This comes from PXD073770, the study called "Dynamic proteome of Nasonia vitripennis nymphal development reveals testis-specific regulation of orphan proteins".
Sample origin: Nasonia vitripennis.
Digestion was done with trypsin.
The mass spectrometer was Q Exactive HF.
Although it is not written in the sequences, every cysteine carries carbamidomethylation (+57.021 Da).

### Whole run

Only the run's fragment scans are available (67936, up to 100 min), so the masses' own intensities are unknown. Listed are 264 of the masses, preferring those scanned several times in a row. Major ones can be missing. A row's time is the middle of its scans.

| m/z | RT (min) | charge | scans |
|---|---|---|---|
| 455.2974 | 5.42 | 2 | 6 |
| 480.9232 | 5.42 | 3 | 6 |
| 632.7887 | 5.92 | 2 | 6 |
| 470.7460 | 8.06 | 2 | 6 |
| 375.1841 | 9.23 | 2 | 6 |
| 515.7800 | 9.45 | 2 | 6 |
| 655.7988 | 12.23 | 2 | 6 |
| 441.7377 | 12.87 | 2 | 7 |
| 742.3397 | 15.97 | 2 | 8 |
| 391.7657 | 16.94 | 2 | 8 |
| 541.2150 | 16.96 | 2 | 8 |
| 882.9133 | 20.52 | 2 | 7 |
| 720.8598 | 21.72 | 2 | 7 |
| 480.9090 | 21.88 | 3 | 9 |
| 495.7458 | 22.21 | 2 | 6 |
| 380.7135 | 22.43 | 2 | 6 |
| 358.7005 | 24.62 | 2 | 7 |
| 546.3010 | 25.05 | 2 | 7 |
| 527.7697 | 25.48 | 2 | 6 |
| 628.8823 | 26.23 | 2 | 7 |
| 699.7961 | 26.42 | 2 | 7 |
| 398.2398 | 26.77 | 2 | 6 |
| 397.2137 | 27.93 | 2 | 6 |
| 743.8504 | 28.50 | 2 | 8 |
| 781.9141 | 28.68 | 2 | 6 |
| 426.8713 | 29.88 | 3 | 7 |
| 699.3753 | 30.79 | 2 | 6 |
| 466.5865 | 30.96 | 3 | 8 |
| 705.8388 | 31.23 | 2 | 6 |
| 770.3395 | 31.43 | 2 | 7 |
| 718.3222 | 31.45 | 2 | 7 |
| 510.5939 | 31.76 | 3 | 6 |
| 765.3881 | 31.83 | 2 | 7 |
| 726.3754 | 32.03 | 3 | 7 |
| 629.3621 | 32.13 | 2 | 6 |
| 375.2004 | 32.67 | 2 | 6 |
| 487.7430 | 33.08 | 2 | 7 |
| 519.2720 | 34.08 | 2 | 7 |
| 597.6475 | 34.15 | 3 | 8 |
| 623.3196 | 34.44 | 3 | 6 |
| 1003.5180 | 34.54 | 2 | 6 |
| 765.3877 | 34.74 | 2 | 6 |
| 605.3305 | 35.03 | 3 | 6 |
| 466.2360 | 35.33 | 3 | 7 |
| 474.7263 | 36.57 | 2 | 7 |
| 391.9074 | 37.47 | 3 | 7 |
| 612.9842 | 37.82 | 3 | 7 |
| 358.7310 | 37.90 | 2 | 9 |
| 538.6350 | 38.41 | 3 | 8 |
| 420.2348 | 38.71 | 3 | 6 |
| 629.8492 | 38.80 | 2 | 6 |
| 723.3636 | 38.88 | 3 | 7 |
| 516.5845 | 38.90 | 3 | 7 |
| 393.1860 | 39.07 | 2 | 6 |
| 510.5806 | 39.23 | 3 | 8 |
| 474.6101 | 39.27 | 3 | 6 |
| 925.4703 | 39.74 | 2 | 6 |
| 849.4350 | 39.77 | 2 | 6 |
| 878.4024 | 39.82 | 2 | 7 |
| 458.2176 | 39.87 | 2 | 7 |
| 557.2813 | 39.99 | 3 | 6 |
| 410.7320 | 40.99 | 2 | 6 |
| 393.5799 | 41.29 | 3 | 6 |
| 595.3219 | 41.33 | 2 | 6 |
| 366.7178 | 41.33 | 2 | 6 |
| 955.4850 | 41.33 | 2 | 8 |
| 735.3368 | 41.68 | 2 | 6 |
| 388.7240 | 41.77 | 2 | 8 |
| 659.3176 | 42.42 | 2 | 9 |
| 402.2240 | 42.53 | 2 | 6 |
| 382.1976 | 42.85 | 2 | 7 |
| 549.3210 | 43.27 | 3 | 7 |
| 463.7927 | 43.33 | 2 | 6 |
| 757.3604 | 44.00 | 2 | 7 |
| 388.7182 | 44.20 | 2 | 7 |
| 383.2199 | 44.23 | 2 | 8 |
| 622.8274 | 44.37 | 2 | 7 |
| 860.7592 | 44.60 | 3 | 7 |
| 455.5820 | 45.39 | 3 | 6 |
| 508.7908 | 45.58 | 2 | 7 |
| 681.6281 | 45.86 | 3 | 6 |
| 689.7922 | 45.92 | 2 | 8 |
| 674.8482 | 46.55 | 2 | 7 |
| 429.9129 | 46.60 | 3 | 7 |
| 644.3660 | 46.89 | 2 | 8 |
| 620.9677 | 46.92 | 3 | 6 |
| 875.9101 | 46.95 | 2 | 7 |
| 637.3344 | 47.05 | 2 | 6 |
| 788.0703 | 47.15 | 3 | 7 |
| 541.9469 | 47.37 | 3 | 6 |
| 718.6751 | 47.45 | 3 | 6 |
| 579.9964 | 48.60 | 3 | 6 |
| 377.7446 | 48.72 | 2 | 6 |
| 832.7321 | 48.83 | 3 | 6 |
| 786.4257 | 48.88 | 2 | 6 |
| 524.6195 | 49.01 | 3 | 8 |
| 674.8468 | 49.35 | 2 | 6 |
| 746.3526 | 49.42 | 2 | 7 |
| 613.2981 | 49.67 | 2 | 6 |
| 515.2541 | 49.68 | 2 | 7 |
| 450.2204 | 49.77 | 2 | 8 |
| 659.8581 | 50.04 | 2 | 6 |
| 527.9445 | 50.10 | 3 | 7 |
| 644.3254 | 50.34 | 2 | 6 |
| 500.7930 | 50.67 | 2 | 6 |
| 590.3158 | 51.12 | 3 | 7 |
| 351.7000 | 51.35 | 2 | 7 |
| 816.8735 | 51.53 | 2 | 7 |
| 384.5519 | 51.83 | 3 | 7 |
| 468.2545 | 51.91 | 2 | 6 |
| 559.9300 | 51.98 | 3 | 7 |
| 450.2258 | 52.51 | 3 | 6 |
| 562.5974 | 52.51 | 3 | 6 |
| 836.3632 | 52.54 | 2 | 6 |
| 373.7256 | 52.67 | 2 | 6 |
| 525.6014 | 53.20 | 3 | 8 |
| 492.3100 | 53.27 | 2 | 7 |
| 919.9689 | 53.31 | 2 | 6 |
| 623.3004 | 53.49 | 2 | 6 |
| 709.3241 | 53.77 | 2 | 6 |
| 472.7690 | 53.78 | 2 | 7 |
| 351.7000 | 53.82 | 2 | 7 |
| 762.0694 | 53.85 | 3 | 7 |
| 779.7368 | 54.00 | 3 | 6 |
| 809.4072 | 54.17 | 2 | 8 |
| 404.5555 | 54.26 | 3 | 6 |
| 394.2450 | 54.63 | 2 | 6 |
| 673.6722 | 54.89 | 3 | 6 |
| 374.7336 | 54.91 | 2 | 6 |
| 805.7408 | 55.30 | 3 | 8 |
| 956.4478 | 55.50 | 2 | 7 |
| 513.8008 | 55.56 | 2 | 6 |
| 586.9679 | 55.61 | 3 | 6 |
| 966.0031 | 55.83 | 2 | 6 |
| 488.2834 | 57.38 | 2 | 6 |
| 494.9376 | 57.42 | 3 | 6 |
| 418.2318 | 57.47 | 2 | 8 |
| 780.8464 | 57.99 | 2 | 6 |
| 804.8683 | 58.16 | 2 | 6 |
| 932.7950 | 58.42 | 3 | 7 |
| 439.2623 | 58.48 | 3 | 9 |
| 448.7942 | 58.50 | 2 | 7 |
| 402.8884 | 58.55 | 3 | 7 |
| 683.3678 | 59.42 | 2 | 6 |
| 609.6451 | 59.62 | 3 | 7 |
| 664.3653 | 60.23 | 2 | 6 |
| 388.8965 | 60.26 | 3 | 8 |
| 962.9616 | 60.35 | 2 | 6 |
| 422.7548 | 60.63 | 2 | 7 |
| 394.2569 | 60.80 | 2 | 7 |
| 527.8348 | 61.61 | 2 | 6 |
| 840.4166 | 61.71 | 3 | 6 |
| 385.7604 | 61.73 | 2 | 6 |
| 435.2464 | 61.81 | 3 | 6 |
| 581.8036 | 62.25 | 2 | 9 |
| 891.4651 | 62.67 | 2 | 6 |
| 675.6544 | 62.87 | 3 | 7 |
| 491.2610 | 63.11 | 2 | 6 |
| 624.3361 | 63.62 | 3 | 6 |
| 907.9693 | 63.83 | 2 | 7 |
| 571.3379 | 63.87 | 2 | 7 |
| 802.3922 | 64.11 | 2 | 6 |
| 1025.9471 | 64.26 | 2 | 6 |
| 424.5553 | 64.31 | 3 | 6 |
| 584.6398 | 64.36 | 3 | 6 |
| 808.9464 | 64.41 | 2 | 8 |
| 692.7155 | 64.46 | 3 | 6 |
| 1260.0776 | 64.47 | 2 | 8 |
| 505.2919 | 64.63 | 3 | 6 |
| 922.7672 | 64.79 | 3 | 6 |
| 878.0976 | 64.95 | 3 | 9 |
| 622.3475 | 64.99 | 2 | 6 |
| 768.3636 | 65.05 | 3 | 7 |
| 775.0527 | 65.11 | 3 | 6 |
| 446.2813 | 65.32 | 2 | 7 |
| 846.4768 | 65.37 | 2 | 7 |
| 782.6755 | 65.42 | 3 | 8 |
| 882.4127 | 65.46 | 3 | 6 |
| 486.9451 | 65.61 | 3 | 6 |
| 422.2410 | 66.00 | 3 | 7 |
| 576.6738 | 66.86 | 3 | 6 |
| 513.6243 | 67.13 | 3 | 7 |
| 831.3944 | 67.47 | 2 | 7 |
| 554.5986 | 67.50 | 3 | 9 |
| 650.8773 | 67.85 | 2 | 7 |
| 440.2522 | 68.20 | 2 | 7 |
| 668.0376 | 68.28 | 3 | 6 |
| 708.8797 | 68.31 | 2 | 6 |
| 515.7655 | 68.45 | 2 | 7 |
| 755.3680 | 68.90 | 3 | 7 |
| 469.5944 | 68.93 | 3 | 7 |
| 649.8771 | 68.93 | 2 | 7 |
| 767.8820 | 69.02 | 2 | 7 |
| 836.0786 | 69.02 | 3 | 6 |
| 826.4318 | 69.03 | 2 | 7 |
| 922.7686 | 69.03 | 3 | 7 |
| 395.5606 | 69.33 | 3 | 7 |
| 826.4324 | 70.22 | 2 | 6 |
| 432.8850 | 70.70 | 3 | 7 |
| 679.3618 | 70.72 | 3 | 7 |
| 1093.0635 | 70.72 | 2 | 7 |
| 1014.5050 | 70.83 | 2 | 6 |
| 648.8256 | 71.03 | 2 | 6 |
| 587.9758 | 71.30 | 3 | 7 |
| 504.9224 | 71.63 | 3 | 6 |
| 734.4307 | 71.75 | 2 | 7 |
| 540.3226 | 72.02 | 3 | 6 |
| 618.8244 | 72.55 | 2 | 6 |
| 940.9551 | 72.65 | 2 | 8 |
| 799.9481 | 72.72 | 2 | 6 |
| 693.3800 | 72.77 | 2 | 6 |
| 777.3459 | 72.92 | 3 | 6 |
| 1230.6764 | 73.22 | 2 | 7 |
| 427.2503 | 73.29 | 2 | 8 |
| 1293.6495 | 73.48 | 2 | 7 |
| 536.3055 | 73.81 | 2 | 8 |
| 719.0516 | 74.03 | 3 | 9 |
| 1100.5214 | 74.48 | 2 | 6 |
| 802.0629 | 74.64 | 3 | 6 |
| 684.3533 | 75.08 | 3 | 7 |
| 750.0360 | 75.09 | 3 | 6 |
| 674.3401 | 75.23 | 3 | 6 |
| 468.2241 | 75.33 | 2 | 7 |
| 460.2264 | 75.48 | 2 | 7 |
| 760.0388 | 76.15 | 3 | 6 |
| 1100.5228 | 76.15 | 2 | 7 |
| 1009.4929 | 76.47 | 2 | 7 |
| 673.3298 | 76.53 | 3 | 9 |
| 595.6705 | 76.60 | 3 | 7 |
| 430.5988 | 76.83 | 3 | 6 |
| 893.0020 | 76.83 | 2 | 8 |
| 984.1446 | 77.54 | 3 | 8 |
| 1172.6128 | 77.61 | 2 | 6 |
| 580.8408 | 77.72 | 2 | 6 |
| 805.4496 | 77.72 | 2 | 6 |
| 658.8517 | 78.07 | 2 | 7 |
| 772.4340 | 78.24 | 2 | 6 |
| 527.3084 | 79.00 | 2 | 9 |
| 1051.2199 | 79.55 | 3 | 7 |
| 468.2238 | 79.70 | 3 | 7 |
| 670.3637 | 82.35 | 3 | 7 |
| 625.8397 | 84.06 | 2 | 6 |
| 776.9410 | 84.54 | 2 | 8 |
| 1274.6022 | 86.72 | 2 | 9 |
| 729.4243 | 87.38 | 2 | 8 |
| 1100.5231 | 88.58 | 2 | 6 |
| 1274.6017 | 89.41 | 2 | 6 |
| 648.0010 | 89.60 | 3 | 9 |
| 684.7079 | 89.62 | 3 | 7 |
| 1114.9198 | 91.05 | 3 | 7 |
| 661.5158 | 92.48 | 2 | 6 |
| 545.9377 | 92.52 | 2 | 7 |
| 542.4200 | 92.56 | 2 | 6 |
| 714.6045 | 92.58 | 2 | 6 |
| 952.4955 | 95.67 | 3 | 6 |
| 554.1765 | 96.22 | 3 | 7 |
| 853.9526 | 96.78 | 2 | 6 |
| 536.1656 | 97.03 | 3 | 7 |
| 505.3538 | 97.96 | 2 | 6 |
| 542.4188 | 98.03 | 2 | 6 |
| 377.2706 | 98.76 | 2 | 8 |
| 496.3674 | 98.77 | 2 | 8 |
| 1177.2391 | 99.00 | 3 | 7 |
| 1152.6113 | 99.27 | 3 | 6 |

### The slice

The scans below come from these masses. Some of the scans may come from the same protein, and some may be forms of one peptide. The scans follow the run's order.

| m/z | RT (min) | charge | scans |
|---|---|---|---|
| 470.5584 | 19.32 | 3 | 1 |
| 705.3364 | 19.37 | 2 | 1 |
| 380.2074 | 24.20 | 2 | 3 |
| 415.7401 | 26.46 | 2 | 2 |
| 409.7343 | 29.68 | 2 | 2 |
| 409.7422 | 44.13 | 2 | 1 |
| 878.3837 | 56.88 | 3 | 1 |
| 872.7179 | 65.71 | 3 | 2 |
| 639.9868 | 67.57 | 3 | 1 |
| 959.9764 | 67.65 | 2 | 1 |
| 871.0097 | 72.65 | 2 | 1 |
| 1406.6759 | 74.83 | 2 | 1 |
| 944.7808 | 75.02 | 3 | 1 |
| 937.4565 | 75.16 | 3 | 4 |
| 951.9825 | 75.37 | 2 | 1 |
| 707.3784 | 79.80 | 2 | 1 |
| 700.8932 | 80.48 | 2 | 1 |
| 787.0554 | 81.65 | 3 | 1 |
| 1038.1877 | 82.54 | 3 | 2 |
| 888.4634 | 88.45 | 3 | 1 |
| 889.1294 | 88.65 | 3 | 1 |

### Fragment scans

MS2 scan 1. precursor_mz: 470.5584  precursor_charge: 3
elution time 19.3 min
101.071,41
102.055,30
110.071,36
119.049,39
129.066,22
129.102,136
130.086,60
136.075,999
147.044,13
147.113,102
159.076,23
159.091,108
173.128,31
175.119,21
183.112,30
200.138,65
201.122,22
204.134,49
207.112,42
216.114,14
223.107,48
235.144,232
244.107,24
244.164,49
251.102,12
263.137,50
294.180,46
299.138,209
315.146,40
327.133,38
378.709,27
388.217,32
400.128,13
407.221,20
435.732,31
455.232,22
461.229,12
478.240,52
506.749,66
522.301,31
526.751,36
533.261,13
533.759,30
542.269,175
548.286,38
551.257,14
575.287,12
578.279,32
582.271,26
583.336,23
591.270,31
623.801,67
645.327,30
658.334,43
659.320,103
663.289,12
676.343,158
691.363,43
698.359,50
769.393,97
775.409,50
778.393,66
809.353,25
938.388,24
Explained peaks: 147.113 [y1 +K], 204.134 [y2 +G], 455.232 [y4 +NH], 698.359 [y6 +DK], 769.393 [y7 +A], 478.240 [y8++ +W], 506.749 [y9++ +G], 542.269 [y10++ +A], 623.801 [y11++ +Y], 327.133 [b2 +YY], 129.102 [y1-H2O], 130.086 [y1-NH3], 533.261 [y10-H2O++], 533.759 [y10-NH3++], 299.138 [a2], 101.071 [int(AG-CO)], 129.066 [int(AG)], 216.114 [int(GW-CO)], 244.107 [int(GW)], 315.146 [int(AGW)], 110.071 [imm H], 136.075 [imm Y], 159.091 [imm W]
First choice: YYAGWADKNHGK
How sure: very high
Lower-ranked matches: none
Protein: Aldehyde dehydrogenase domain-containing protein (A0A7M7Q608)

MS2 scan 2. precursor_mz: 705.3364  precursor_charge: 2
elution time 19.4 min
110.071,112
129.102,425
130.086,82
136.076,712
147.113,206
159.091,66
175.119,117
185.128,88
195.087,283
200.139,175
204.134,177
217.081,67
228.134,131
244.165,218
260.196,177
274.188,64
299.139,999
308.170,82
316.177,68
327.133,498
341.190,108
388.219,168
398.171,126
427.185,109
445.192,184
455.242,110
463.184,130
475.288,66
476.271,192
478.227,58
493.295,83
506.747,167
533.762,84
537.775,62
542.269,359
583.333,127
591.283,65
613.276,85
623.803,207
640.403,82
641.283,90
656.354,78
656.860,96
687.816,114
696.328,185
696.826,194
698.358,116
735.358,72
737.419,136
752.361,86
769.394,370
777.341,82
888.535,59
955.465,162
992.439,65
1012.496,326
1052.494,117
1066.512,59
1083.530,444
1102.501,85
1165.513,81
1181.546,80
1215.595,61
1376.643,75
Same neutral mass as scan 1, in a different charge state and at about the same time. The peaks in common include that scan's y1, y2, y4, y6, y7, y9++, y10++ and y11++.
Explained peaks: 147.113 [y1 +K], 204.134 [y2 +G], 341.190 [y3 +H], 455.242 [y4 +N], 583.333 [y5 +K], 698.358 [y6 +D], 769.394 [y7 +A], 955.465 [y8 +W], 1012.496 [y9 +G], 506.747 [y9++], 1083.530 [y10 +A], 542.269 [y10++], 623.803 [y11++ +Y], 327.133 [b2 +YY], 398.171 [b3 +A], 129.102 [y1-H2O], 130.086 [y1-NH3], 752.361 [y7-NH3], 1066.512 [y10-NH3], 533.762 [y10-NH3++], 299.139 [a2], 696.328 [p-H2O++], 696.826 [p-NH3++], 195.087 [int(HG)], 110.071 [imm H], 136.076 [imm Y], 159.091 [imm W]
First choice: YYAGWADKNHGK
How sure: very high
Lower-ranked matches: none
Protein: Aldehyde dehydrogenase domain-containing protein (A0A7M7Q608)

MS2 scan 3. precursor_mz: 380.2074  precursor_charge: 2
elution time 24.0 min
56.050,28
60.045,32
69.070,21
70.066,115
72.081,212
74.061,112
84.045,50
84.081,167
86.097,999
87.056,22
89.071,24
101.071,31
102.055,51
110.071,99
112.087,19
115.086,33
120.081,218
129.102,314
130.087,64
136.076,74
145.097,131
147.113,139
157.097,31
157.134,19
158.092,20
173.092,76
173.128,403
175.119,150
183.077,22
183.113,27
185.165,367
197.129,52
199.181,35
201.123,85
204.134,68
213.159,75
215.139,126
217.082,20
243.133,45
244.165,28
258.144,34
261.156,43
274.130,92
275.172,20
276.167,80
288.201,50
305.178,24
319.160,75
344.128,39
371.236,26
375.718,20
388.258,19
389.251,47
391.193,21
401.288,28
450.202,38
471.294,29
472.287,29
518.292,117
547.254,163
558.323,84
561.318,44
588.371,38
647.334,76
Explained peaks: 147.113 [y1 +K], 204.134 [y2 +G], 319.160 [y3 +D], 450.202 [y4 +M], 547.254 [y5 +P], 274.130 [y5++], 213.159 [b2 +VI], 129.102 [y1-H2O], 130.087 [y1-NH3], 185.165 [a2], 344.128 [int(PMD)], 70.066 [imm P], 72.081 [imm V], 84.081 [imm K-NH3], 86.097 [imm L/I]
First choice: VIPMDGK
How sure: very high
Lower-ranked matches: none
Protein: Aldehyde dehydrogenase domain-containing protein (A0A7M7Q608)

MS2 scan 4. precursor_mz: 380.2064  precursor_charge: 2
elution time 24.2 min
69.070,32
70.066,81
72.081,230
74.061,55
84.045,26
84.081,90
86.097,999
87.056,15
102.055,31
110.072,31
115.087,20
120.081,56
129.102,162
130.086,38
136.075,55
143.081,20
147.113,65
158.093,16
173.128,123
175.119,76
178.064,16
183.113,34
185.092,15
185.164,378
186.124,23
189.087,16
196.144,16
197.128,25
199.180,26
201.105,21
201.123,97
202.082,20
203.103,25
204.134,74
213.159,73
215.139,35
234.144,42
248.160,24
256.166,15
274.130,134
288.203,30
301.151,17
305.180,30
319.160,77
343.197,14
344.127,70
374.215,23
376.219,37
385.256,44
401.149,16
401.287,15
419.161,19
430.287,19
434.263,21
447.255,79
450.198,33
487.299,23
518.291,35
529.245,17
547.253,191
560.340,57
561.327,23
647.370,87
The same precursor as scan 3 and at about the same time. Recurring here: scan 3's b2, y1, y2, y3, y4, y5 and y5++.
Explained peaks: 147.113 [y1 +K], 204.134 [y2 +G], 319.160 [y3 +D], 450.198 [y4 +M], 547.253 [y5 +P], 274.130 [y5++], 213.159 [b2 +VI], 129.102 [y1-H2O], 130.086 [y1-NH3], 186.124 [y2-H2O], 301.151 [y3-H2O], 529.245 [y5-H2O], 185.164 [a2], 344.127 [int(PMD)], 401.149 [int(PMDG)], 70.066 [imm P], 72.081 [imm V], 84.081 [imm K-NH3], 86.097 [imm L/I]
First choice: VIPMDGK
How sure: very high
Lower-ranked matches: none
Protein: Aldehyde dehydrogenase domain-containing protein (A0A7M7Q608)
Further peaks fit a co-eluting peptide: ISIAAASK (2+, m/z 380.73): 201.123 [b2], 234.144 [y2], 305.180 [y3], 376.219 [y4], 447.255 [y5], 560.340 [y6], 647.370 [y7]

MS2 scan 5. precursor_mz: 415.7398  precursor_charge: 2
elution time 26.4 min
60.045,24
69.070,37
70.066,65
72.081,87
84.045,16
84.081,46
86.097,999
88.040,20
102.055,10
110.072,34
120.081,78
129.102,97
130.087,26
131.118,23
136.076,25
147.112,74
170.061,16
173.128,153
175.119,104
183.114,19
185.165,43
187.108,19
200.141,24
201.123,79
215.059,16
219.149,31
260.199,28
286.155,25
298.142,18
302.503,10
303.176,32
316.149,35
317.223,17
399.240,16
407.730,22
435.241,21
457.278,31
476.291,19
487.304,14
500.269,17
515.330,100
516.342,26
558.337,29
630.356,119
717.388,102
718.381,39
Explained peaks: 175.119 [y1 +R], 303.176 [y2 +Q], 515.330 [y4 +VI], 630.356 [y5 +D], 717.388 [y6 +S], 201.123 [b2 +IS], 316.149 [b3 +D], 183.114 [b2-H2O], 298.142 [b3-H2O], 173.128 [a2], 60.045 [imm S], 72.081 [imm V], 84.045 [imm Q-NH3], 86.097 [imm L/I], 88.040 [imm D]
First choice: ISDVIQR
How sure: high
Lower-ranked matches: none
Protein: Aldehyde dehydrogenase domain-containing protein (A0A7M7Q608)

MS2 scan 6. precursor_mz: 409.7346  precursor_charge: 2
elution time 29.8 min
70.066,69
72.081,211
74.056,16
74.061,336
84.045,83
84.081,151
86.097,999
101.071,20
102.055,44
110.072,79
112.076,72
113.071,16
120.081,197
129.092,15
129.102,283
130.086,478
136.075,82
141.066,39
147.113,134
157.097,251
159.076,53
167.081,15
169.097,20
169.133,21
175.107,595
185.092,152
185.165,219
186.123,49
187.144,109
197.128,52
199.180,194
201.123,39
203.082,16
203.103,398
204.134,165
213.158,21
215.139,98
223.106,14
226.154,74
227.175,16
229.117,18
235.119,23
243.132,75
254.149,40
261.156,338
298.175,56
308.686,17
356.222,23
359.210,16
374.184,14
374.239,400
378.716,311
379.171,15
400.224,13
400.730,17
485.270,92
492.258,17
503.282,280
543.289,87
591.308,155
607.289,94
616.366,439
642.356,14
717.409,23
Explained peaks: 147.113 [y1 +K], 204.134 [y2 +G], 261.156 [y3 +G], 374.239 [y4 +L], 503.282 [y5 +E], 616.366 [y6 +L], 308.686 [y6++], 717.409 [y7 +T], 359.210 [y7++], 203.103 [b2 +TT], 129.102 [y1-H2O], 130.086 [y1-NH3], 186.123 [y2-H2O], 485.270 [y5-H2O], 185.092 [b2-H2O], 298.175 [b3-H2O], 74.061 [a1], 175.107 [a2], 400.730 [p-H2O++], 187.144 [int(TL-CO)], 197.128 [int(TL-H2O)], 215.139 [int(TL)], 243.132 [int(LE)], 84.045 [imm E-H2O], 84.081 [imm K-NH3], 86.097 [imm L/I], 102.055 [imm E]
First choice: TTLELGGK
How sure: very high
Lower-ranked matches: none
Protein: Aldehyde dehydrogenase domain-containing protein (A0A7M7Q608)

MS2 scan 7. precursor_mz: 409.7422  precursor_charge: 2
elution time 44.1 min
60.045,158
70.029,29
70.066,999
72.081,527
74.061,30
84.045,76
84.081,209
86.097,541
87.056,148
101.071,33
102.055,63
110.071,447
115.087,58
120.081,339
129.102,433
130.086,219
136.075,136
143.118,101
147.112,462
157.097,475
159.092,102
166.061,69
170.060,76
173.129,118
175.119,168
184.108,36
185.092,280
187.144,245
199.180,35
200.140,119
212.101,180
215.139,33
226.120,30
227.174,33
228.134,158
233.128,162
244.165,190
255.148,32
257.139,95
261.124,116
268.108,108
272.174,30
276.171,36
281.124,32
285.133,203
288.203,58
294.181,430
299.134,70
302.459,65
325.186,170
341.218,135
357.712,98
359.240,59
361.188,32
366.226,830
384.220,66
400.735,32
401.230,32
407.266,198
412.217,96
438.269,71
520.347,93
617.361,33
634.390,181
Explained peaks: 147.112 [y1 +K], 294.181 [y2 +F], 407.266 [y3 +I], 520.347 [y4 +I], 634.390 [y5 +N], 366.226 [y6++ +P], 185.092 [b2 +SP], 299.134 [b3 +N], 412.217 [b4 +I], 129.102 [y1-H2O], 130.086 [y1-NH3], 276.171 [y2-H2O], 617.361 [y5-NH3], 357.712 [y6-NH3++], 281.124 [b3-H2O], 60.045 [a1], 157.097 [a2], 400.735 [p-H2O++], 401.230 [p-NH3++], 184.108 [int(PN-CO)], 199.180 [int(II-CO)], 200.140 [int(NI-CO)], 212.101 [int(PN)], 227.174 [int(II)], 228.134 [int(NI)], 325.186 [int(PNI)], 341.218 [int(NII)], 438.269 [int(PNII)], 70.066 [imm P], 84.081 [imm K-NH3], 86.097 [imm L/I], 87.056 [imm N], 120.081 [imm F]
First choice: SPNIIFK
How sure: very high
Lower-ranked matches: none
Protein: Aldehyde dehydrogenase domain-containing protein (A0A7M7Q608)

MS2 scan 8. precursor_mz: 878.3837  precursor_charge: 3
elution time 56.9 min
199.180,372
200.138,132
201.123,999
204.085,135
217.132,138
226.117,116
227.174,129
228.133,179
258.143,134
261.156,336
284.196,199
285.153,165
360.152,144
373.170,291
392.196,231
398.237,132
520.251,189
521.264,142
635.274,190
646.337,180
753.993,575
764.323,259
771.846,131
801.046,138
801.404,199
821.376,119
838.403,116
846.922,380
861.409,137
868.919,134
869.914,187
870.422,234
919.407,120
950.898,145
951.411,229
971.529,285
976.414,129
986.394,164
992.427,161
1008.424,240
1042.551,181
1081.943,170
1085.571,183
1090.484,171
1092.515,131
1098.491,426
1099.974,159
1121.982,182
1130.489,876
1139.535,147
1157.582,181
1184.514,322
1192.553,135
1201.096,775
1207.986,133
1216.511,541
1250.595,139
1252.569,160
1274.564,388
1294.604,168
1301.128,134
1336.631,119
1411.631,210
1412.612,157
Explained peaks: 261.156 [y2 +NK], 392.196 [y3 +M], 520.251 [y4 +Q], 635.274 [y5 +D], 764.323 [y6 +E], 992.427 [y8 +ID], 1274.564 [y11 +GPQ], 1411.631 [y12 +H], 950.898 [y16++], 1008.424 [y17++ +D], 1081.943 [y18++ +F], 1130.489 [y19++ +P], 1216.511 [y21++ +GD], 201.123 [b2 +TV], 258.143 [b3 +G], 373.170 [b4 +D], 1098.491 [y19-CH4SO++], 1121.982 [y19-NH3++], 1184.514 [y21-CH4SO++], 1207.986 [y21-NH3++], 360.152 [int(DPF)]
First choice: TVGDPFDM[Oxidation]NVEHGPQIDEDQMNK selected as M+1
How sure: very high
Lower-ranked matches: none
Protein: Aldehyde dehydrogenase domain-containing protein (A0A7M7Q608)

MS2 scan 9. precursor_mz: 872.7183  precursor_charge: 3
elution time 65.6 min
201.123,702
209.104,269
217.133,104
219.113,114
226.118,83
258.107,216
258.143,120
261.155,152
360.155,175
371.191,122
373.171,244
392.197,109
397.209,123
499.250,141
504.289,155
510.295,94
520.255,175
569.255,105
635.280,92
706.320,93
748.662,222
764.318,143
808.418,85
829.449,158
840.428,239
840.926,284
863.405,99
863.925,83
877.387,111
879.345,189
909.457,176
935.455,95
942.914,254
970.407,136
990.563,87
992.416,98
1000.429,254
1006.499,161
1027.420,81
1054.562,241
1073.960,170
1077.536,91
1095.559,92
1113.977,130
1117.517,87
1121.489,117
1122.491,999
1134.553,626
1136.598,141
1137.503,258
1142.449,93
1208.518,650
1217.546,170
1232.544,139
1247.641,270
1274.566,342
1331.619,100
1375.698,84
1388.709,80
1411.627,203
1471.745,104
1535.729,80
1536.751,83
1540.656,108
Explained peaks: 261.155 [y2 +NK], 392.197 [y3 +M], 520.255 [y4 +Q], 635.280 [y5 +D], 764.318 [y6 +E], 879.345 [y7 +D], 1217.546 [y10 +PQI], 1274.566 [y11 +G], 1411.627 [y12 +H], 706.320 [y12++], 1540.656 [y13 +E], 877.387 [y15++ +NV], 942.914 [y16++ +M], 1000.429 [y17++ +D], 1073.960 [y18++ +F], 1122.491 [y19++ +P], 1208.518 [y21++ +GD], 201.123 [b2 +TV], 258.143 [b3 +G], 373.171 [b4 +D], 1113.977 [y19-NH3++], 226.118 [int(PQ)], 360.155 [int(DPF)]
First choice: TVGDPFDMNVEHGPQIDEDQMNK
How sure: very high
Lower-ranked matches: none
Protein: Aldehyde dehydrogenase domain-containing protein (A0A7M7Q608)
Further peaks fit a co-eluting peptide: ADALQIGAAQFEQQAGK (2+, m/z 873.44): 258.107 [b3], 371.191 [b4], 499.250 [b5], 935.455 [y8], 1006.499 [y9], 1077.536 [y10], 1134.553 [y11], 1247.641 [y12], 1375.698 [y13]

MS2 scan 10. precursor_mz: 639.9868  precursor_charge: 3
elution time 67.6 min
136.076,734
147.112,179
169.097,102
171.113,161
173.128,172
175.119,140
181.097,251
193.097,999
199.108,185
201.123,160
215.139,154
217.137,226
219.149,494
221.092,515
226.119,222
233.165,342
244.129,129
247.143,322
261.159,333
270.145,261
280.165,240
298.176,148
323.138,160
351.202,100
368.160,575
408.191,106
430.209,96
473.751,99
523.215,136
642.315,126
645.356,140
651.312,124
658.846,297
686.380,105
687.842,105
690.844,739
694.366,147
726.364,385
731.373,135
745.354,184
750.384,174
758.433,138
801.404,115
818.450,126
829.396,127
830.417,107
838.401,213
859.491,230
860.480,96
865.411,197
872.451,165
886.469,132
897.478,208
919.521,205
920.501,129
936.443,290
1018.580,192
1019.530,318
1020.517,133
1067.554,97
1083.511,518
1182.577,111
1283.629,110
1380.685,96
Explained peaks: 147.112 [y1 +K], 408.191 [y3 +NM[Oxidation]], 523.215 [y4 +D], 651.312 [y5 +K], 750.384 [y6 +V], 865.411 [y7 +D], 936.443 [y8 +A], 1083.511 [y9 +F], 1182.577 [y10 +V], 1283.629 [y11 +T], 642.315 [y11++], 1380.685 [y12 +P], 690.844 [y12++], 726.364 [y13++ +A], 221.092 [b2 +GY], 368.160 [b3 +F], 686.380 [y6-CH4SO], 801.404 [y7-CH4SO], 872.451 [y8-CH4SO], 658.846 [y12-CH4SO++], 694.366 [y13-CH4SO++], 193.097 [a2], 169.097 [int(AP)], 171.113 [int(VA)], 173.128 [int(TV-CO)], 181.097 [int(PT-H2O)], 199.108 [int(PT)], 201.123 [int(TV)], 219.149 [int(FV-CO)], 244.129 [int(KD)], 247.143 [int(FV)], 270.145 [int(APT)], 280.165 [int(PTV-H2O)], 298.176 [int(PTV)], 136.076 [imm Y]
First choice: GYFVAPTVFADVKDNM[Oxidation]K
How sure: very high
Lower-ranked matches: none
Protein: Aldehyde dehydrogenase domain-containing protein (A0A7M7Q608)

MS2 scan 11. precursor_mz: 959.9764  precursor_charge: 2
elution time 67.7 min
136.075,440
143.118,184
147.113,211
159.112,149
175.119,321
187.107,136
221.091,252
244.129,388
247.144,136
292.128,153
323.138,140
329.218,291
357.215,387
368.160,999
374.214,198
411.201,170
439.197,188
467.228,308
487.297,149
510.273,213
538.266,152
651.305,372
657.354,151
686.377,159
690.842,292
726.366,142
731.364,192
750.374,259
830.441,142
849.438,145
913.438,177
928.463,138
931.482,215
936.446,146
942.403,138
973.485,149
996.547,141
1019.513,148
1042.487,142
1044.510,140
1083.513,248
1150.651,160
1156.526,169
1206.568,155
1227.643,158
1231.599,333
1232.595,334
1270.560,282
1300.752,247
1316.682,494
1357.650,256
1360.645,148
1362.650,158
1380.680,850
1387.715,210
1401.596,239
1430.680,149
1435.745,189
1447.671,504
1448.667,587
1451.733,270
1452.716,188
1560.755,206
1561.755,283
Explained peaks: 147.113 [y1 +K], 651.305 [y5], 750.374 [y6 +V], 936.446 [y8 +AD], 1083.513 [y9 +F], 1380.680 [y12 +PTV], 690.842 [y12++], 1451.733 [y13 +A], 726.366 [y13++], 849.438 [y15++ +FV], 221.091 [b2 +GY], 368.160 [b3 +F], 467.228 [b4 +V], 538.266 [b5 +A], 686.377 [y6-CH4SO], 1019.513 [y9-CH4SO], 1316.682 [y12-CH4SO], 1362.650 [y12-H2O], 1387.715 [y13-CH4SO], 510.273 [a5], 136.075 [imm Y]
First choice: GYFVAPTVFADVKDNM[Oxidation]K selected as M+1
How sure: very high
Lower-ranked matches: none
Protein: Aldehyde dehydrogenase domain-containing protein (A0A7M7Q608)

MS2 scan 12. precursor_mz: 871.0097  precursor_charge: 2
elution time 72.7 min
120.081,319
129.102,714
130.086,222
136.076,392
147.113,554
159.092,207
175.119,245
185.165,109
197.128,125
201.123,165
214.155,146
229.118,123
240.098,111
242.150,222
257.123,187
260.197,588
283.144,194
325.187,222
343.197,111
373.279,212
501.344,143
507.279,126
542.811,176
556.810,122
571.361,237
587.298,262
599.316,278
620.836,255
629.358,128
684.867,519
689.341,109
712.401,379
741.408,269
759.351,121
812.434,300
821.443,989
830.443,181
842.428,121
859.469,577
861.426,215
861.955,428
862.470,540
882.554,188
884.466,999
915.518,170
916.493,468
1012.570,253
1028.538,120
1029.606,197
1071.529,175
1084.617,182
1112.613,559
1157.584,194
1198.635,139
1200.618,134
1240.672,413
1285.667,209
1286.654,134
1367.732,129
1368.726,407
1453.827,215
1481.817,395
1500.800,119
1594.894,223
Explained peaks: 147.113 [y1 +K], 260.197 [y2 +L], 373.279 [y3 +I], 501.344 [y4 +Q], 882.554 [y8], 1029.606 [y9 +F], 599.316 [b5], 712.401 [b6 +I], 859.469 [b7 +F], 916.493 [b8 +G], 507.279 [b9++ +P], 1112.613 [b10 +V], 556.810 [b10++], 1240.672 [b11 +Q], 620.836 [b11++], 1368.726 [b12 +Q], 684.867 [b12++], 1481.817 [b13 +I], 741.408 [b13++], 1594.894 [b14 +L], 129.102 [y1-H2O], 130.086 [y1-NH3], 1012.570 [y9-NH3], 842.428 [b7-NH3], 1084.617 [a10], 1453.827 [a13], 197.128 [int(PV)], 214.155 [int(QI-CO)], 242.150 [int(QI)], 257.123 [int(QQ)], 325.187 [int(PVQ)], 120.081 [imm F]
First choice: IAREEIFGPVQQILK
How sure: high
Lower-ranked matches: none
Protein: Aldehyde dehydrogenase domain-containing protein (A0A7M7Q608)

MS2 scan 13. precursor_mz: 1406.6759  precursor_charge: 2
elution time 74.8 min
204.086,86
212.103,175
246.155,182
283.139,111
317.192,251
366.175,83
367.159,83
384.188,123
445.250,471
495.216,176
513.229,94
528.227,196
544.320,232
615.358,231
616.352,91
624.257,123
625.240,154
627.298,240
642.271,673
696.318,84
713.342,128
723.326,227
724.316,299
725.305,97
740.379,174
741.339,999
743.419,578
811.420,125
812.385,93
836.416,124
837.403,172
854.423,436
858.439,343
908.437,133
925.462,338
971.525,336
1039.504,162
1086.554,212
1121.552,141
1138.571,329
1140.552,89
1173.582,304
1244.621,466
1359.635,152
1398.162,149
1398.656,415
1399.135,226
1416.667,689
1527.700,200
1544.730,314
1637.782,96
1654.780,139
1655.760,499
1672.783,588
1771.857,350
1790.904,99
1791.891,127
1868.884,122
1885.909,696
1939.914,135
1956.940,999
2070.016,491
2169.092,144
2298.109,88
Explained peaks: 246.155 [y2 +AR], 317.192 [y3 +A], 445.250 [y4 +Q], 544.320 [y5 +V], 615.358 [y6 +A], 743.419 [y7 +Q], 858.439 [y8 +D], 971.525 [y9 +I], 1086.554 [y10 +D], 1173.582 [y11 +S], 1244.621 [y12 +A], 1359.635 [y13 +D], 1416.667 [y14 +G], 1544.730 [y15 +Q], 1672.783 [y16 +Q], 1771.857 [y17 +V], 1885.909 [y18 +N], 1956.940 [y19 +A], 2070.016 [y20 +I], 2169.092 [y21 +V], 2298.109 [y22 +E], 212.103 [b2 +NP], 283.139 [b3 +A], 384.188 [b4 +T], 513.229 [b5 +E], 642.271 [b6 +E], 741.339 [b7 +V], 854.423 [b8 +I], 925.462 [b9 +A], 1039.504 [b10 +N], 1138.571 [b11 +V], 1637.782 [b16], 1398.656 [y14-H2O], 1527.700 [y15-NH3], 1654.780 [y16-H2O], 1655.760 [y16-NH3], 1868.884 [y18-NH3], 1939.914 [y19-NH3], 1140.552 [y22-H2O++], 366.175 [b4-H2O], 367.159 [b4-NH3], 495.216 [b5-H2O], 624.257 [b6-H2O], 625.240 [b6-NH3], 723.326 [b7-H2O], 724.316 [b7-NH3], 836.416 [b8-H2O], 837.403 [b8-NH3], 908.437 [b9-NH3], 1121.552 [b11-NH3], 713.342 [a7], 528.227 [int(PATEE)], 627.298 [int(PATEEV)]
First choice: NPATEEVIANVQQGDASDIDQAVQAAR selected as M+2
How sure: very high
Lower-ranked matches: none
Protein: Aldehyde dehydrogenase domain-containing protein (A0A7M7Q608)

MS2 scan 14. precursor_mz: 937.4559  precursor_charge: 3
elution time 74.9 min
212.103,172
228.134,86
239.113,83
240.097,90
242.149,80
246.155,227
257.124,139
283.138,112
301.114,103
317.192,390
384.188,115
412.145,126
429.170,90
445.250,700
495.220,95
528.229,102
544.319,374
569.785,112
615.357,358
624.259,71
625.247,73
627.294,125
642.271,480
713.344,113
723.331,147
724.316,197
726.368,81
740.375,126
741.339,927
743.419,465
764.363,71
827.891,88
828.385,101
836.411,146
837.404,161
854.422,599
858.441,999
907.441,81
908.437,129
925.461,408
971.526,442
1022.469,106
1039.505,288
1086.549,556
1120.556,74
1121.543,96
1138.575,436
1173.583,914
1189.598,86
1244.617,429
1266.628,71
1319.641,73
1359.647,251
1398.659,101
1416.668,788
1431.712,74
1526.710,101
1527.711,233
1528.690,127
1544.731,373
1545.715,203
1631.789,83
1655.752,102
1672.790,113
Explained peaks: 246.155 [y2 +AR], 317.192 [y3 +A], 445.250 [y4 +Q], 544.319 [y5 +V], 615.357 [y6 +A], 743.419 [y7 +Q], 858.441 [y8 +D], 971.526 [y9 +I], 1086.549 [y10 +D], 1173.583 [y11 +S], 1244.617 [y12 +A], 1359.647 [y13 +D], 1416.668 [y14 +G], 1544.731 [y15 +Q], 1672.790 [y16 +Q], 212.103 [b2 +NP], 283.138 [b3 +A], 384.188 [b4 +T], 642.271 [b6 +EE], 741.339 [b7 +V], 854.422 [b8 +I], 925.461 [b9 +A], 1039.505 [b10 +N], 1138.575 [b11 +V], 1266.628 [b12 +Q], 1398.659 [y14-H2O], 1526.710 [y15-H2O], 1527.711 [y15-NH3], 1655.752 [y16-NH3], 827.891 [y16-H2O++], 828.385 [y16-NH3++], 495.220 [b5-H2O], 624.259 [b6-H2O], 625.247 [b6-NH3], 723.331 [b7-H2O], 724.316 [b7-NH3], 836.411 [b8-H2O], 837.404 [b8-NH3], 908.437 [b9-NH3], 1022.469 [b10-NH3], 1120.556 [b11-H2O], 1121.543 [b11-NH3], 713.344 [a7], 228.134 [int(VQ)], 257.124 [int(QQ)], 301.114 [int(QGD)], 429.170 [int(QQGD)], 528.229 [int(PATEE)], 627.294 [int(PATEEV)]
First choice: NPATEEVIANVQQGDASDIDQAVQAAR
How sure: very high
Lower-ranked matches: none
Protein: Aldehyde dehydrogenase domain-containing protein (A0A7M7Q608)

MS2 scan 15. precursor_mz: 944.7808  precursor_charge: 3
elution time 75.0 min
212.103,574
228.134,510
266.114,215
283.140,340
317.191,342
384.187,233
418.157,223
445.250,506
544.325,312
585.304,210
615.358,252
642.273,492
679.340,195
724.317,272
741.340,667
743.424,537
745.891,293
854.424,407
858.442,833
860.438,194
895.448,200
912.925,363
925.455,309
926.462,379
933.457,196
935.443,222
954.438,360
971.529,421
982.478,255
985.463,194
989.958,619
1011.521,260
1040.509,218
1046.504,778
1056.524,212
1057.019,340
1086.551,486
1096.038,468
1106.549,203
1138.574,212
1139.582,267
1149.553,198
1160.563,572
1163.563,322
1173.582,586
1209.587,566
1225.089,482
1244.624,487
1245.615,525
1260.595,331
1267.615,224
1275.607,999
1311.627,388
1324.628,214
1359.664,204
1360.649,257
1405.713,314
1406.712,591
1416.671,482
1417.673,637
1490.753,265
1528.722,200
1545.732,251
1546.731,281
Against scan 14, this peptide measures about 21.97 Da heavier. Recurring here: that scan's y5, y6, y7, y8, y9, y10, y11 and y12.
Explained peaks: 317.191 [y3 +AAR], 445.250 [y4 +Q], 544.325 [y5 +V], 615.358 [y6 +A], 743.424 [y7 +Q], 858.442 [y8 +D], 971.529 [y9 +I], 1086.551 [y10 +D], 1173.582 [y11 +S], 1244.624 [y12 +A], 954.438 [y18++], 989.958 [y19++ +A], 1046.504 [y20++ +I], 1096.038 [y21++ +V], 1160.563 [y22++ +E], 1225.089 [y23++ +E], 1275.607 [y24++ +T], 1359.664 [y26++ +PA], 212.103 [b2 +NP], 283.140 [b3 +A], 384.187 [b4 +T], 642.273 [b6 +EE], 741.340 [b7 +V], 854.424 [b8 +I], 925.455 [b9 +A], 1138.574 [b11 +NV], 266.114 [b3-NH3], 724.317 [b7-NH3], 1416.671 [p++], 228.134 [int(VQ)], 1139.582 [b11 M+1]
First choice: NPATEEVIANVQQGDASDIDQAVQAAR plus a sodium ion in place of a proton (+21.982 Da), site not determined
How sure: high
Lower-ranked matches: none
Protein: Aldehyde dehydrogenase domain-containing protein (A0A7M7Q608)

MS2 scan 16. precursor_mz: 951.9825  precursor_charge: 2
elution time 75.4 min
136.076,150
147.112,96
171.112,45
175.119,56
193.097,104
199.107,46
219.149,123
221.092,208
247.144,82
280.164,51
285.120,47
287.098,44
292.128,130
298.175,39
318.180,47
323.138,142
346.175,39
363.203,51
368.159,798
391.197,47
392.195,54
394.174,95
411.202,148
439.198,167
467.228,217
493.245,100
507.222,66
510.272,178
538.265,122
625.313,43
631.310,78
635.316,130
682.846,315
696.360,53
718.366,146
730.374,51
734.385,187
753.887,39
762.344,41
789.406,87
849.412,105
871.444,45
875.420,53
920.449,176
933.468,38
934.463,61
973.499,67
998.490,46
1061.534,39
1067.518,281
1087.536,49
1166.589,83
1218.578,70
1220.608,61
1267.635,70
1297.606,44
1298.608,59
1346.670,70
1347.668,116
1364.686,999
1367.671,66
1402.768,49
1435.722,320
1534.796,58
Explained peaks: 147.112 [y1 +K], 392.195 [y3 +NM], 507.222 [y4 +D], 734.385 [y6 +VK], 849.412 [y7 +D], 920.449 [y8 +A], 1067.518 [y9 +F], 1166.589 [y10 +V], 1364.686 [y12 +PT], 682.846 [y12++], 1435.722 [y13 +A], 718.366 [y13++], 1534.796 [y14 +V], 221.092 [b2 +GY], 368.159 [b3 +F], 467.228 [b4 +V], 538.265 [b5 +A], 635.316 [b6 +P], 1267.635 [b12], 625.313 [y11-H2O++], 1346.670 [y12-H2O], 1347.668 [y12-NH3], 193.097 [a2], 510.272 [a5], 171.112 [int(VA)], 199.107 [int(PT)], 219.149 [int(FV-CO)], 247.144 [int(FV)], 280.164 [int(PTV-H2O)], 298.175 [int(PTV)], 318.180 [int(FVA)], 631.310 [int(PTVFAD)], 136.076 [imm Y]
First choice: GYFVAPTVFADVKDNMK selected as M+1
How sure: very high
Lower-ranked matches: none
Protein: Aldehyde dehydrogenase domain-containing protein (A0A7M7Q608)

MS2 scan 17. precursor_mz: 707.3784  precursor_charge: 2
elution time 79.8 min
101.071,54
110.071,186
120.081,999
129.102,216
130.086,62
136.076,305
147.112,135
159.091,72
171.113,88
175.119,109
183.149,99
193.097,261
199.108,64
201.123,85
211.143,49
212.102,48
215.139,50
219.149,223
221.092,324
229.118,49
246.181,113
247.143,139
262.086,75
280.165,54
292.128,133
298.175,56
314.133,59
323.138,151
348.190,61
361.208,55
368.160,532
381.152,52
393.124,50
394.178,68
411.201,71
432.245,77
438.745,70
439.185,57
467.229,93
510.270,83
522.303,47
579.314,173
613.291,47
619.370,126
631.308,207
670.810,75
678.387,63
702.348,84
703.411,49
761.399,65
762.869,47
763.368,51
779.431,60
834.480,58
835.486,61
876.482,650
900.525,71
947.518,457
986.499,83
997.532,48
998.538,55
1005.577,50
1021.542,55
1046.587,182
Relative to scan 10, this peptide measures about 504.20 Da lighter. Recurring here: scan 10's b2, b3 and y1. Moved by the same mass: scan 10's y6 to 246.181 (y2 here), y7 to 361.208 (y3 here), y8 to 432.245 (y4 here), y9 to 579.314 (y5 here), y10 to 678.387 (y6 here).
Explained peaks: 147.112 [y1 +K], 246.181 [y2 +V], 361.208 [y3 +D], 432.245 [y4 +A], 579.314 [y5 +F], 678.387 [y6 +V], 779.431 [y7 +T], 876.482 [y8 +P], 438.745 [y8++], 947.518 [y9 +A], 1046.587 [y10 +V], 221.092 [b2 +GY], 368.160 [b3 +F], 467.229 [b4 +V], 129.102 [y1-H2O], 130.086 [y1-NH3], 193.097 [a2], 171.113 [int(VA)], 199.108 [int(PT)], 201.123 [int(TV)], 219.149 [int(FV-CO)], 247.143 [int(FV)], 280.165 [int(PTV-H2O)], 298.175 [int(PTV)], 348.190 [int(TVF)], 631.308 [int(PTVFAD)], 120.081 [imm F], 136.076 [imm Y]
First choice: GYFVAPTVFADVK
How sure: high
Lower-ranked matches: none
Protein: Aldehyde dehydrogenase domain-containing protein (A0A7M7Q608)

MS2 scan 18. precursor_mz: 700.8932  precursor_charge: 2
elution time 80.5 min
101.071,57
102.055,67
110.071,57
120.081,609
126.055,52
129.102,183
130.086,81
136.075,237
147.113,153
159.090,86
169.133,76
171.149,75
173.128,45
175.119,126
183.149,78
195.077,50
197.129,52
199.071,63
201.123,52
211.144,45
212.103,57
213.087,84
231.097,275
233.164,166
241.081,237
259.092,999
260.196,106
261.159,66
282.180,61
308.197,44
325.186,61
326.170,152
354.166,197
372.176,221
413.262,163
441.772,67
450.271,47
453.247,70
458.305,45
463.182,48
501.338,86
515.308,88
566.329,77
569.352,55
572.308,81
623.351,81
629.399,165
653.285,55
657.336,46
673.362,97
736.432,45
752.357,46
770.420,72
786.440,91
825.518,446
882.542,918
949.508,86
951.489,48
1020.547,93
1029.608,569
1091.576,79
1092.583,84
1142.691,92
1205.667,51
Compared with scan 12, this peptide measures about 340.23 Da lighter. Recurring here: scan 12's y1, y2, y4, y8 and y9. Shifted by that mass: that scan's b6 to 372.176 (b3 here).
Explained peaks: 147.113 [y1 +K], 260.196 [y2 +L], 501.338 [y4 +QI], 629.399 [y5 +Q], 825.518 [y7 +PV], 413.262 [y7++], 882.542 [y8 +G], 441.772 [y8++], 1029.608 [y9 +F], 515.308 [y9++], 1142.691 [y10 +I], 259.092 [b2 +EE], 372.176 [b3 +I], 129.102 [y1-H2O], 130.086 [y1-NH3], 241.081 [b2-H2O], 354.166 [b3-H2O], 102.055 [a1], 231.097 [a2], 169.133 [int(PV-CO)], 197.129 [int(PV)], 233.164 [int(IF-CO)], 261.159 [int(IF)], 325.186 [int(PVQ)], 453.247 [int(PVQQ)], 566.329 [int(PVQQI)], 101.071 [imm Q], 120.081 [imm F]
First choice: EEIFGPVQQILK
How sure: very high
Lower-ranked matches: none
Protein: Aldehyde dehydrogenase domain-containing protein (A0A7M7Q608)

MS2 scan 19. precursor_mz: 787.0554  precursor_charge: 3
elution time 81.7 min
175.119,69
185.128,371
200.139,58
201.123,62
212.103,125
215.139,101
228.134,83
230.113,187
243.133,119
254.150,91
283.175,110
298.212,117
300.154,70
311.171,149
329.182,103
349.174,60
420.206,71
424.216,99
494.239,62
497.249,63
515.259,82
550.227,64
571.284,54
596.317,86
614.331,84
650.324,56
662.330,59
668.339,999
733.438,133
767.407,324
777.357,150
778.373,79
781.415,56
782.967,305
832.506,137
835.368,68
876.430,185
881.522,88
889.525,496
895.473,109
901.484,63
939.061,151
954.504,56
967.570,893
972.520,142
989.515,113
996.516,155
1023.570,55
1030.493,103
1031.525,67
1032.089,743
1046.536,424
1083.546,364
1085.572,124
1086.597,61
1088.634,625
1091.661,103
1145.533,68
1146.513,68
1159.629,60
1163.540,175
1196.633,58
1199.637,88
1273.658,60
Explained peaks: 424.216 [y4], 571.284 [y5 +F], 668.339 [y6 +P], 767.407 [y7 +V], 895.473 [y8 +Q], 996.516 [y9 +T], 1083.546 [y10 +S], 1196.633 [y11 +L], 230.113 [b3 +AGT], 329.182 [b4 +V], 515.259 [b5 +W], 614.331 [b6 +V], 1163.540 [b11], 212.103 [b3-H2O], 311.171 [b4-H2O], 497.249 [b5-H2O], 596.317 [b6-H2O], 1145.533 [b11-H2O], 1146.513 [b11-NH3]
First choice: AGTVWVNSYNALSTQVPFGGYK
How sure: high
Lower-ranked matches: none
Protein: Aldehyde dehydrogenase domain-containing protein (A0A7M7Q608)

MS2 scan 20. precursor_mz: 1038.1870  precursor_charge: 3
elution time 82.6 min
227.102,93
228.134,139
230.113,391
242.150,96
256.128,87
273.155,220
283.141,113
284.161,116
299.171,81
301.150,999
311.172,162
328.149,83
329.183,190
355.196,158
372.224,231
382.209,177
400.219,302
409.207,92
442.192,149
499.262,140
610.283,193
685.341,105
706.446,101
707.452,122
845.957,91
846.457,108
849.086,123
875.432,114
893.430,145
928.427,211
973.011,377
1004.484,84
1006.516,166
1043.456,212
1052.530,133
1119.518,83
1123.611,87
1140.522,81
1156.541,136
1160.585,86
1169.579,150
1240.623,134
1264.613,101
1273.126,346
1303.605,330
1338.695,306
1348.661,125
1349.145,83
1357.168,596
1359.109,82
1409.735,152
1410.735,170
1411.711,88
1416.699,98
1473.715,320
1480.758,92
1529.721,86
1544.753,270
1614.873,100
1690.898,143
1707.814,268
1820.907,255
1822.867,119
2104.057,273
Explained peaks: 499.262 [y4], 685.341 [y5 +W], 928.427 [y7 +NE], 1043.456 [y8 +D], 1156.541 [y9 +I], 1303.605 [y10 +F], 1416.699 [y11 +I], 1473.715 [y12 +G], 1544.753 [y13 +A], 1707.814 [y14 +Y], 1820.907 [y15 +L], 2104.057 [y18 +PSV], 1052.530 [y18++], 1273.126 [y22++], 1357.168 [y24++ +PA], 230.113 [b3 +ASA], 301.150 [b4 +A], 400.219 [b5 +V], 1264.613 [y22-NH3++], 1348.661 [y24-NH3++], 283.141 [b4-H2O], 382.209 [b5-H2O], 273.155 [a4], 372.224 [a5], 227.102 [int(PE)], 242.150 [int(AAV)], 284.161 [int(PSV)], 328.149 [int(PET)], 329.183 [int(SAAV)], 442.192 [int(PETN)], 610.283 [int(PAPETN)]
First choice: ASAAVPAPETNPSVLYAGIFIDNEWHQSK
How sure: very high
Lower-ranked matches: none
Protein: Aldehyde dehydrogenase domain-containing protein (A0A7M7Q608)

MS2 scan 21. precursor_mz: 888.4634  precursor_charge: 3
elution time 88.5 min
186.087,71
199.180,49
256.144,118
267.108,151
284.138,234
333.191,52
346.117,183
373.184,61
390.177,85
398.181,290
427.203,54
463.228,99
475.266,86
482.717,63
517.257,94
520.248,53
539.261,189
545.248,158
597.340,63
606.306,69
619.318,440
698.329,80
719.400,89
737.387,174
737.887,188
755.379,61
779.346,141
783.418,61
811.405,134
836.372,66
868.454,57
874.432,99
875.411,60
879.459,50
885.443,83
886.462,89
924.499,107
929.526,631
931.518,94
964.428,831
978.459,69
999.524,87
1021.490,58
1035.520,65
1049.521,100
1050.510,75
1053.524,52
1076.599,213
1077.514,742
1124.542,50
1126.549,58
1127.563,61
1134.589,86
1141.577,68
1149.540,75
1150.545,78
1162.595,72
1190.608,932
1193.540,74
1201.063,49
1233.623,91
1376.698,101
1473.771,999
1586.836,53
Explained peaks: 333.191 [y2 +WK], 475.266 [y4 +AA], 606.306 [y5 +M], 929.526 [y8 +PIL], 1076.599 [y9 +F], 1376.698 [y11 +WN], 1473.771 [y12 +P], 737.387 [y12++], 1586.836 [y13 +I], 267.108 [b2 +HE], 463.228 [b4 +PV], 520.248 [b5 +G], 619.318 [b6 +V], 779.346 [b7 +C], 390.177 [b7++], 836.372 [b8 +G], 964.428 [b9 +Q], 482.717 [b9++], 1077.514 [b10 +I], 539.261 [b10++], 1190.608 [b11 +I], 1049.521 [a10], 1162.595 [a11], 186.087 [int(GQ)], 256.144 [int(PW-CO)], 284.138 [int(PW)], 346.117 [int(CGQ)], 398.181 [int(PWN)], 545.248 [int(PWNF)], 597.340 [int(PILMAA)], 737.887 [y12++ M+1]
First choice: HEPVGVCGQIIPWNFPILMAAWK
How sure: very high
Lower-ranked matches: none
Protein: Aldehyde dehydrogenase domain-containing protein (A0A7M7Q608)

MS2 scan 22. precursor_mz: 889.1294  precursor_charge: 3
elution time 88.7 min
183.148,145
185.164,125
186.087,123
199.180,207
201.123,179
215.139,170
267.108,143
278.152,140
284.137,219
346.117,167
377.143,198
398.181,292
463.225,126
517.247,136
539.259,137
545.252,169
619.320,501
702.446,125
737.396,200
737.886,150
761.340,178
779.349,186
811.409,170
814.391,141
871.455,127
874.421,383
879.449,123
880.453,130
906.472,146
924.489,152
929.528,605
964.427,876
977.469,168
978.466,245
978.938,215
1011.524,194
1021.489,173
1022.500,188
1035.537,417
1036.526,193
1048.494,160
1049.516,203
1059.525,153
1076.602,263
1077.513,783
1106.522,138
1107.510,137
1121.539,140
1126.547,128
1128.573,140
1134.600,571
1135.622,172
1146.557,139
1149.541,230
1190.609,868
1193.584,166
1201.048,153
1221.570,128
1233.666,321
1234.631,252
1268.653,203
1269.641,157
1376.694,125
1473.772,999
Explained peaks: 929.528 [y8], 1076.602 [y9 +F], 1473.772 [y12 +PWN], 737.396 [y12++], 267.108 [b2 +HE], 463.225 [b4 +PV], 619.320 [b6 +GV], 779.349 [b7 +C], 964.427 [b9 +GQ], 1077.513 [b10 +I], 539.259 [b10++], 1190.609 [b11 +I], 761.340 [b7-H2O], 1269.641 [b12-H2O], 1049.516 [a10], 346.117 [int(CGQ)], 398.181 [int(PWN)], 545.252 [int(PWNF)]
First choice: HEPVGVCGQIIPWNFPILMAAWK selected as M+2
How sure: high
Lower-ranked matches: none
Protein: Aldehyde dehydrogenase domain-containing protein (A0A7M7Q608)

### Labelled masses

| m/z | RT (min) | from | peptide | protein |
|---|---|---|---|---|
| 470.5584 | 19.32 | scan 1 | YYAGWADKNHGK | Aldehyde dehydrogenase domain-containing protein (A0A7M7Q608) |
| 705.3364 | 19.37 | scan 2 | YYAGWADKNHGK | Aldehyde dehydrogenase domain-containing protein (A0A7M7Q608) |
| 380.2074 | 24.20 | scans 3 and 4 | VIPMDGK | Aldehyde dehydrogenase domain-containing protein (A0A7M7Q608) |
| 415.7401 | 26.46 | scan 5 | ISDVIQR | Aldehyde dehydrogenase domain-containing protein (A0A7M7Q608) |
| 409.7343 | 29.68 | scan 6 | TTLELGGK | Aldehyde dehydrogenase domain-containing protein (A0A7M7Q608) |
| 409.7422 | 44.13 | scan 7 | SPNIIFK | Aldehyde dehydrogenase domain-containing protein (A0A7M7Q608) |
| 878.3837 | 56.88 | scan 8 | TVGDPFDM[Oxidation]NVEHGPQIDEDQMNK selected as M+1 | Aldehyde dehydrogenase domain-containing protein (A0A7M7Q608) |
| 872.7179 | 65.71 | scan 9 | TVGDPFDMNVEHGPQIDEDQMNK | Aldehyde dehydrogenase domain-containing protein (A0A7M7Q608) |
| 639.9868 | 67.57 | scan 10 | GYFVAPTVFADVKDNM[Oxidation]K | Aldehyde dehydrogenase domain-containing protein (A0A7M7Q608) |
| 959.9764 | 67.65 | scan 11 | GYFVAPTVFADVKDNM[Oxidation]K selected as M+1 | Aldehyde dehydrogenase domain-containing protein (A0A7M7Q608) |
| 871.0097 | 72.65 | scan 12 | IAREEIFGPVQQILK | Aldehyde dehydrogenase domain-containing protein (A0A7M7Q608) |
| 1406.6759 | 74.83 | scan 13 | NPATEEVIANVQQGDASDIDQAVQAAR selected as M+2 | Aldehyde dehydrogenase domain-containing protein (A0A7M7Q608) |
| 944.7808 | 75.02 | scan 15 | NPATEEVIANVQQGDASDIDQAVQAAR with a sodium ion in place of a proton (+21.982 Da) (unlocalised) | Aldehyde dehydrogenase domain-containing protein (A0A7M7Q608) |
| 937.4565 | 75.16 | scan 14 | NPATEEVIANVQQGDASDIDQAVQAAR | Aldehyde dehydrogenase domain-containing protein (A0A7M7Q608) |
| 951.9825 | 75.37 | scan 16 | GYFVAPTVFADVKDNMK selected as M+1 | Aldehyde dehydrogenase domain-containing protein (A0A7M7Q608) |
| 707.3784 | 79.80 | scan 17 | GYFVAPTVFADVK | Aldehyde dehydrogenase domain-containing protein (A0A7M7Q608) |
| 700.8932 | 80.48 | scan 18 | EEIFGPVQQILK | Aldehyde dehydrogenase domain-containing protein (A0A7M7Q608) |
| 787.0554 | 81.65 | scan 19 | AGTVWVNSYNALSTQVPFGGYK | Aldehyde dehydrogenase domain-containing protein (A0A7M7Q608) |
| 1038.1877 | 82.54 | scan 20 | ASAAVPAPETNPSVLYAGIFIDNEWHQSK | Aldehyde dehydrogenase domain-containing protein (A0A7M7Q608) |
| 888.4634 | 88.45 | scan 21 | HEPVGVCGQIIPWNFPILMAAWK | Aldehyde dehydrogenase domain-containing protein (A0A7M7Q608) |
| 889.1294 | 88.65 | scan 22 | HEPVGVCGQIIPWNFPILMAAWK selected as M+2 | Aldehyde dehydrogenase domain-containing protein (A0A7M7Q608) |

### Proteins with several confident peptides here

- Scans 1, 2, 3, 4, 5, 6, 7, 8, 9, 10, 11, 12, 13, 14, 15, 16, 17, 18, 19, 20, 21 and 22: 14 peptides of Aldehyde dehydrogenase domain-containing protein (A0A7M7Q608). These scans cover residues 16-44, 53-79, 143-161, 168-190, 276-290, 341-363, 389-420, 424-430 and 459-480 of its 511 residues.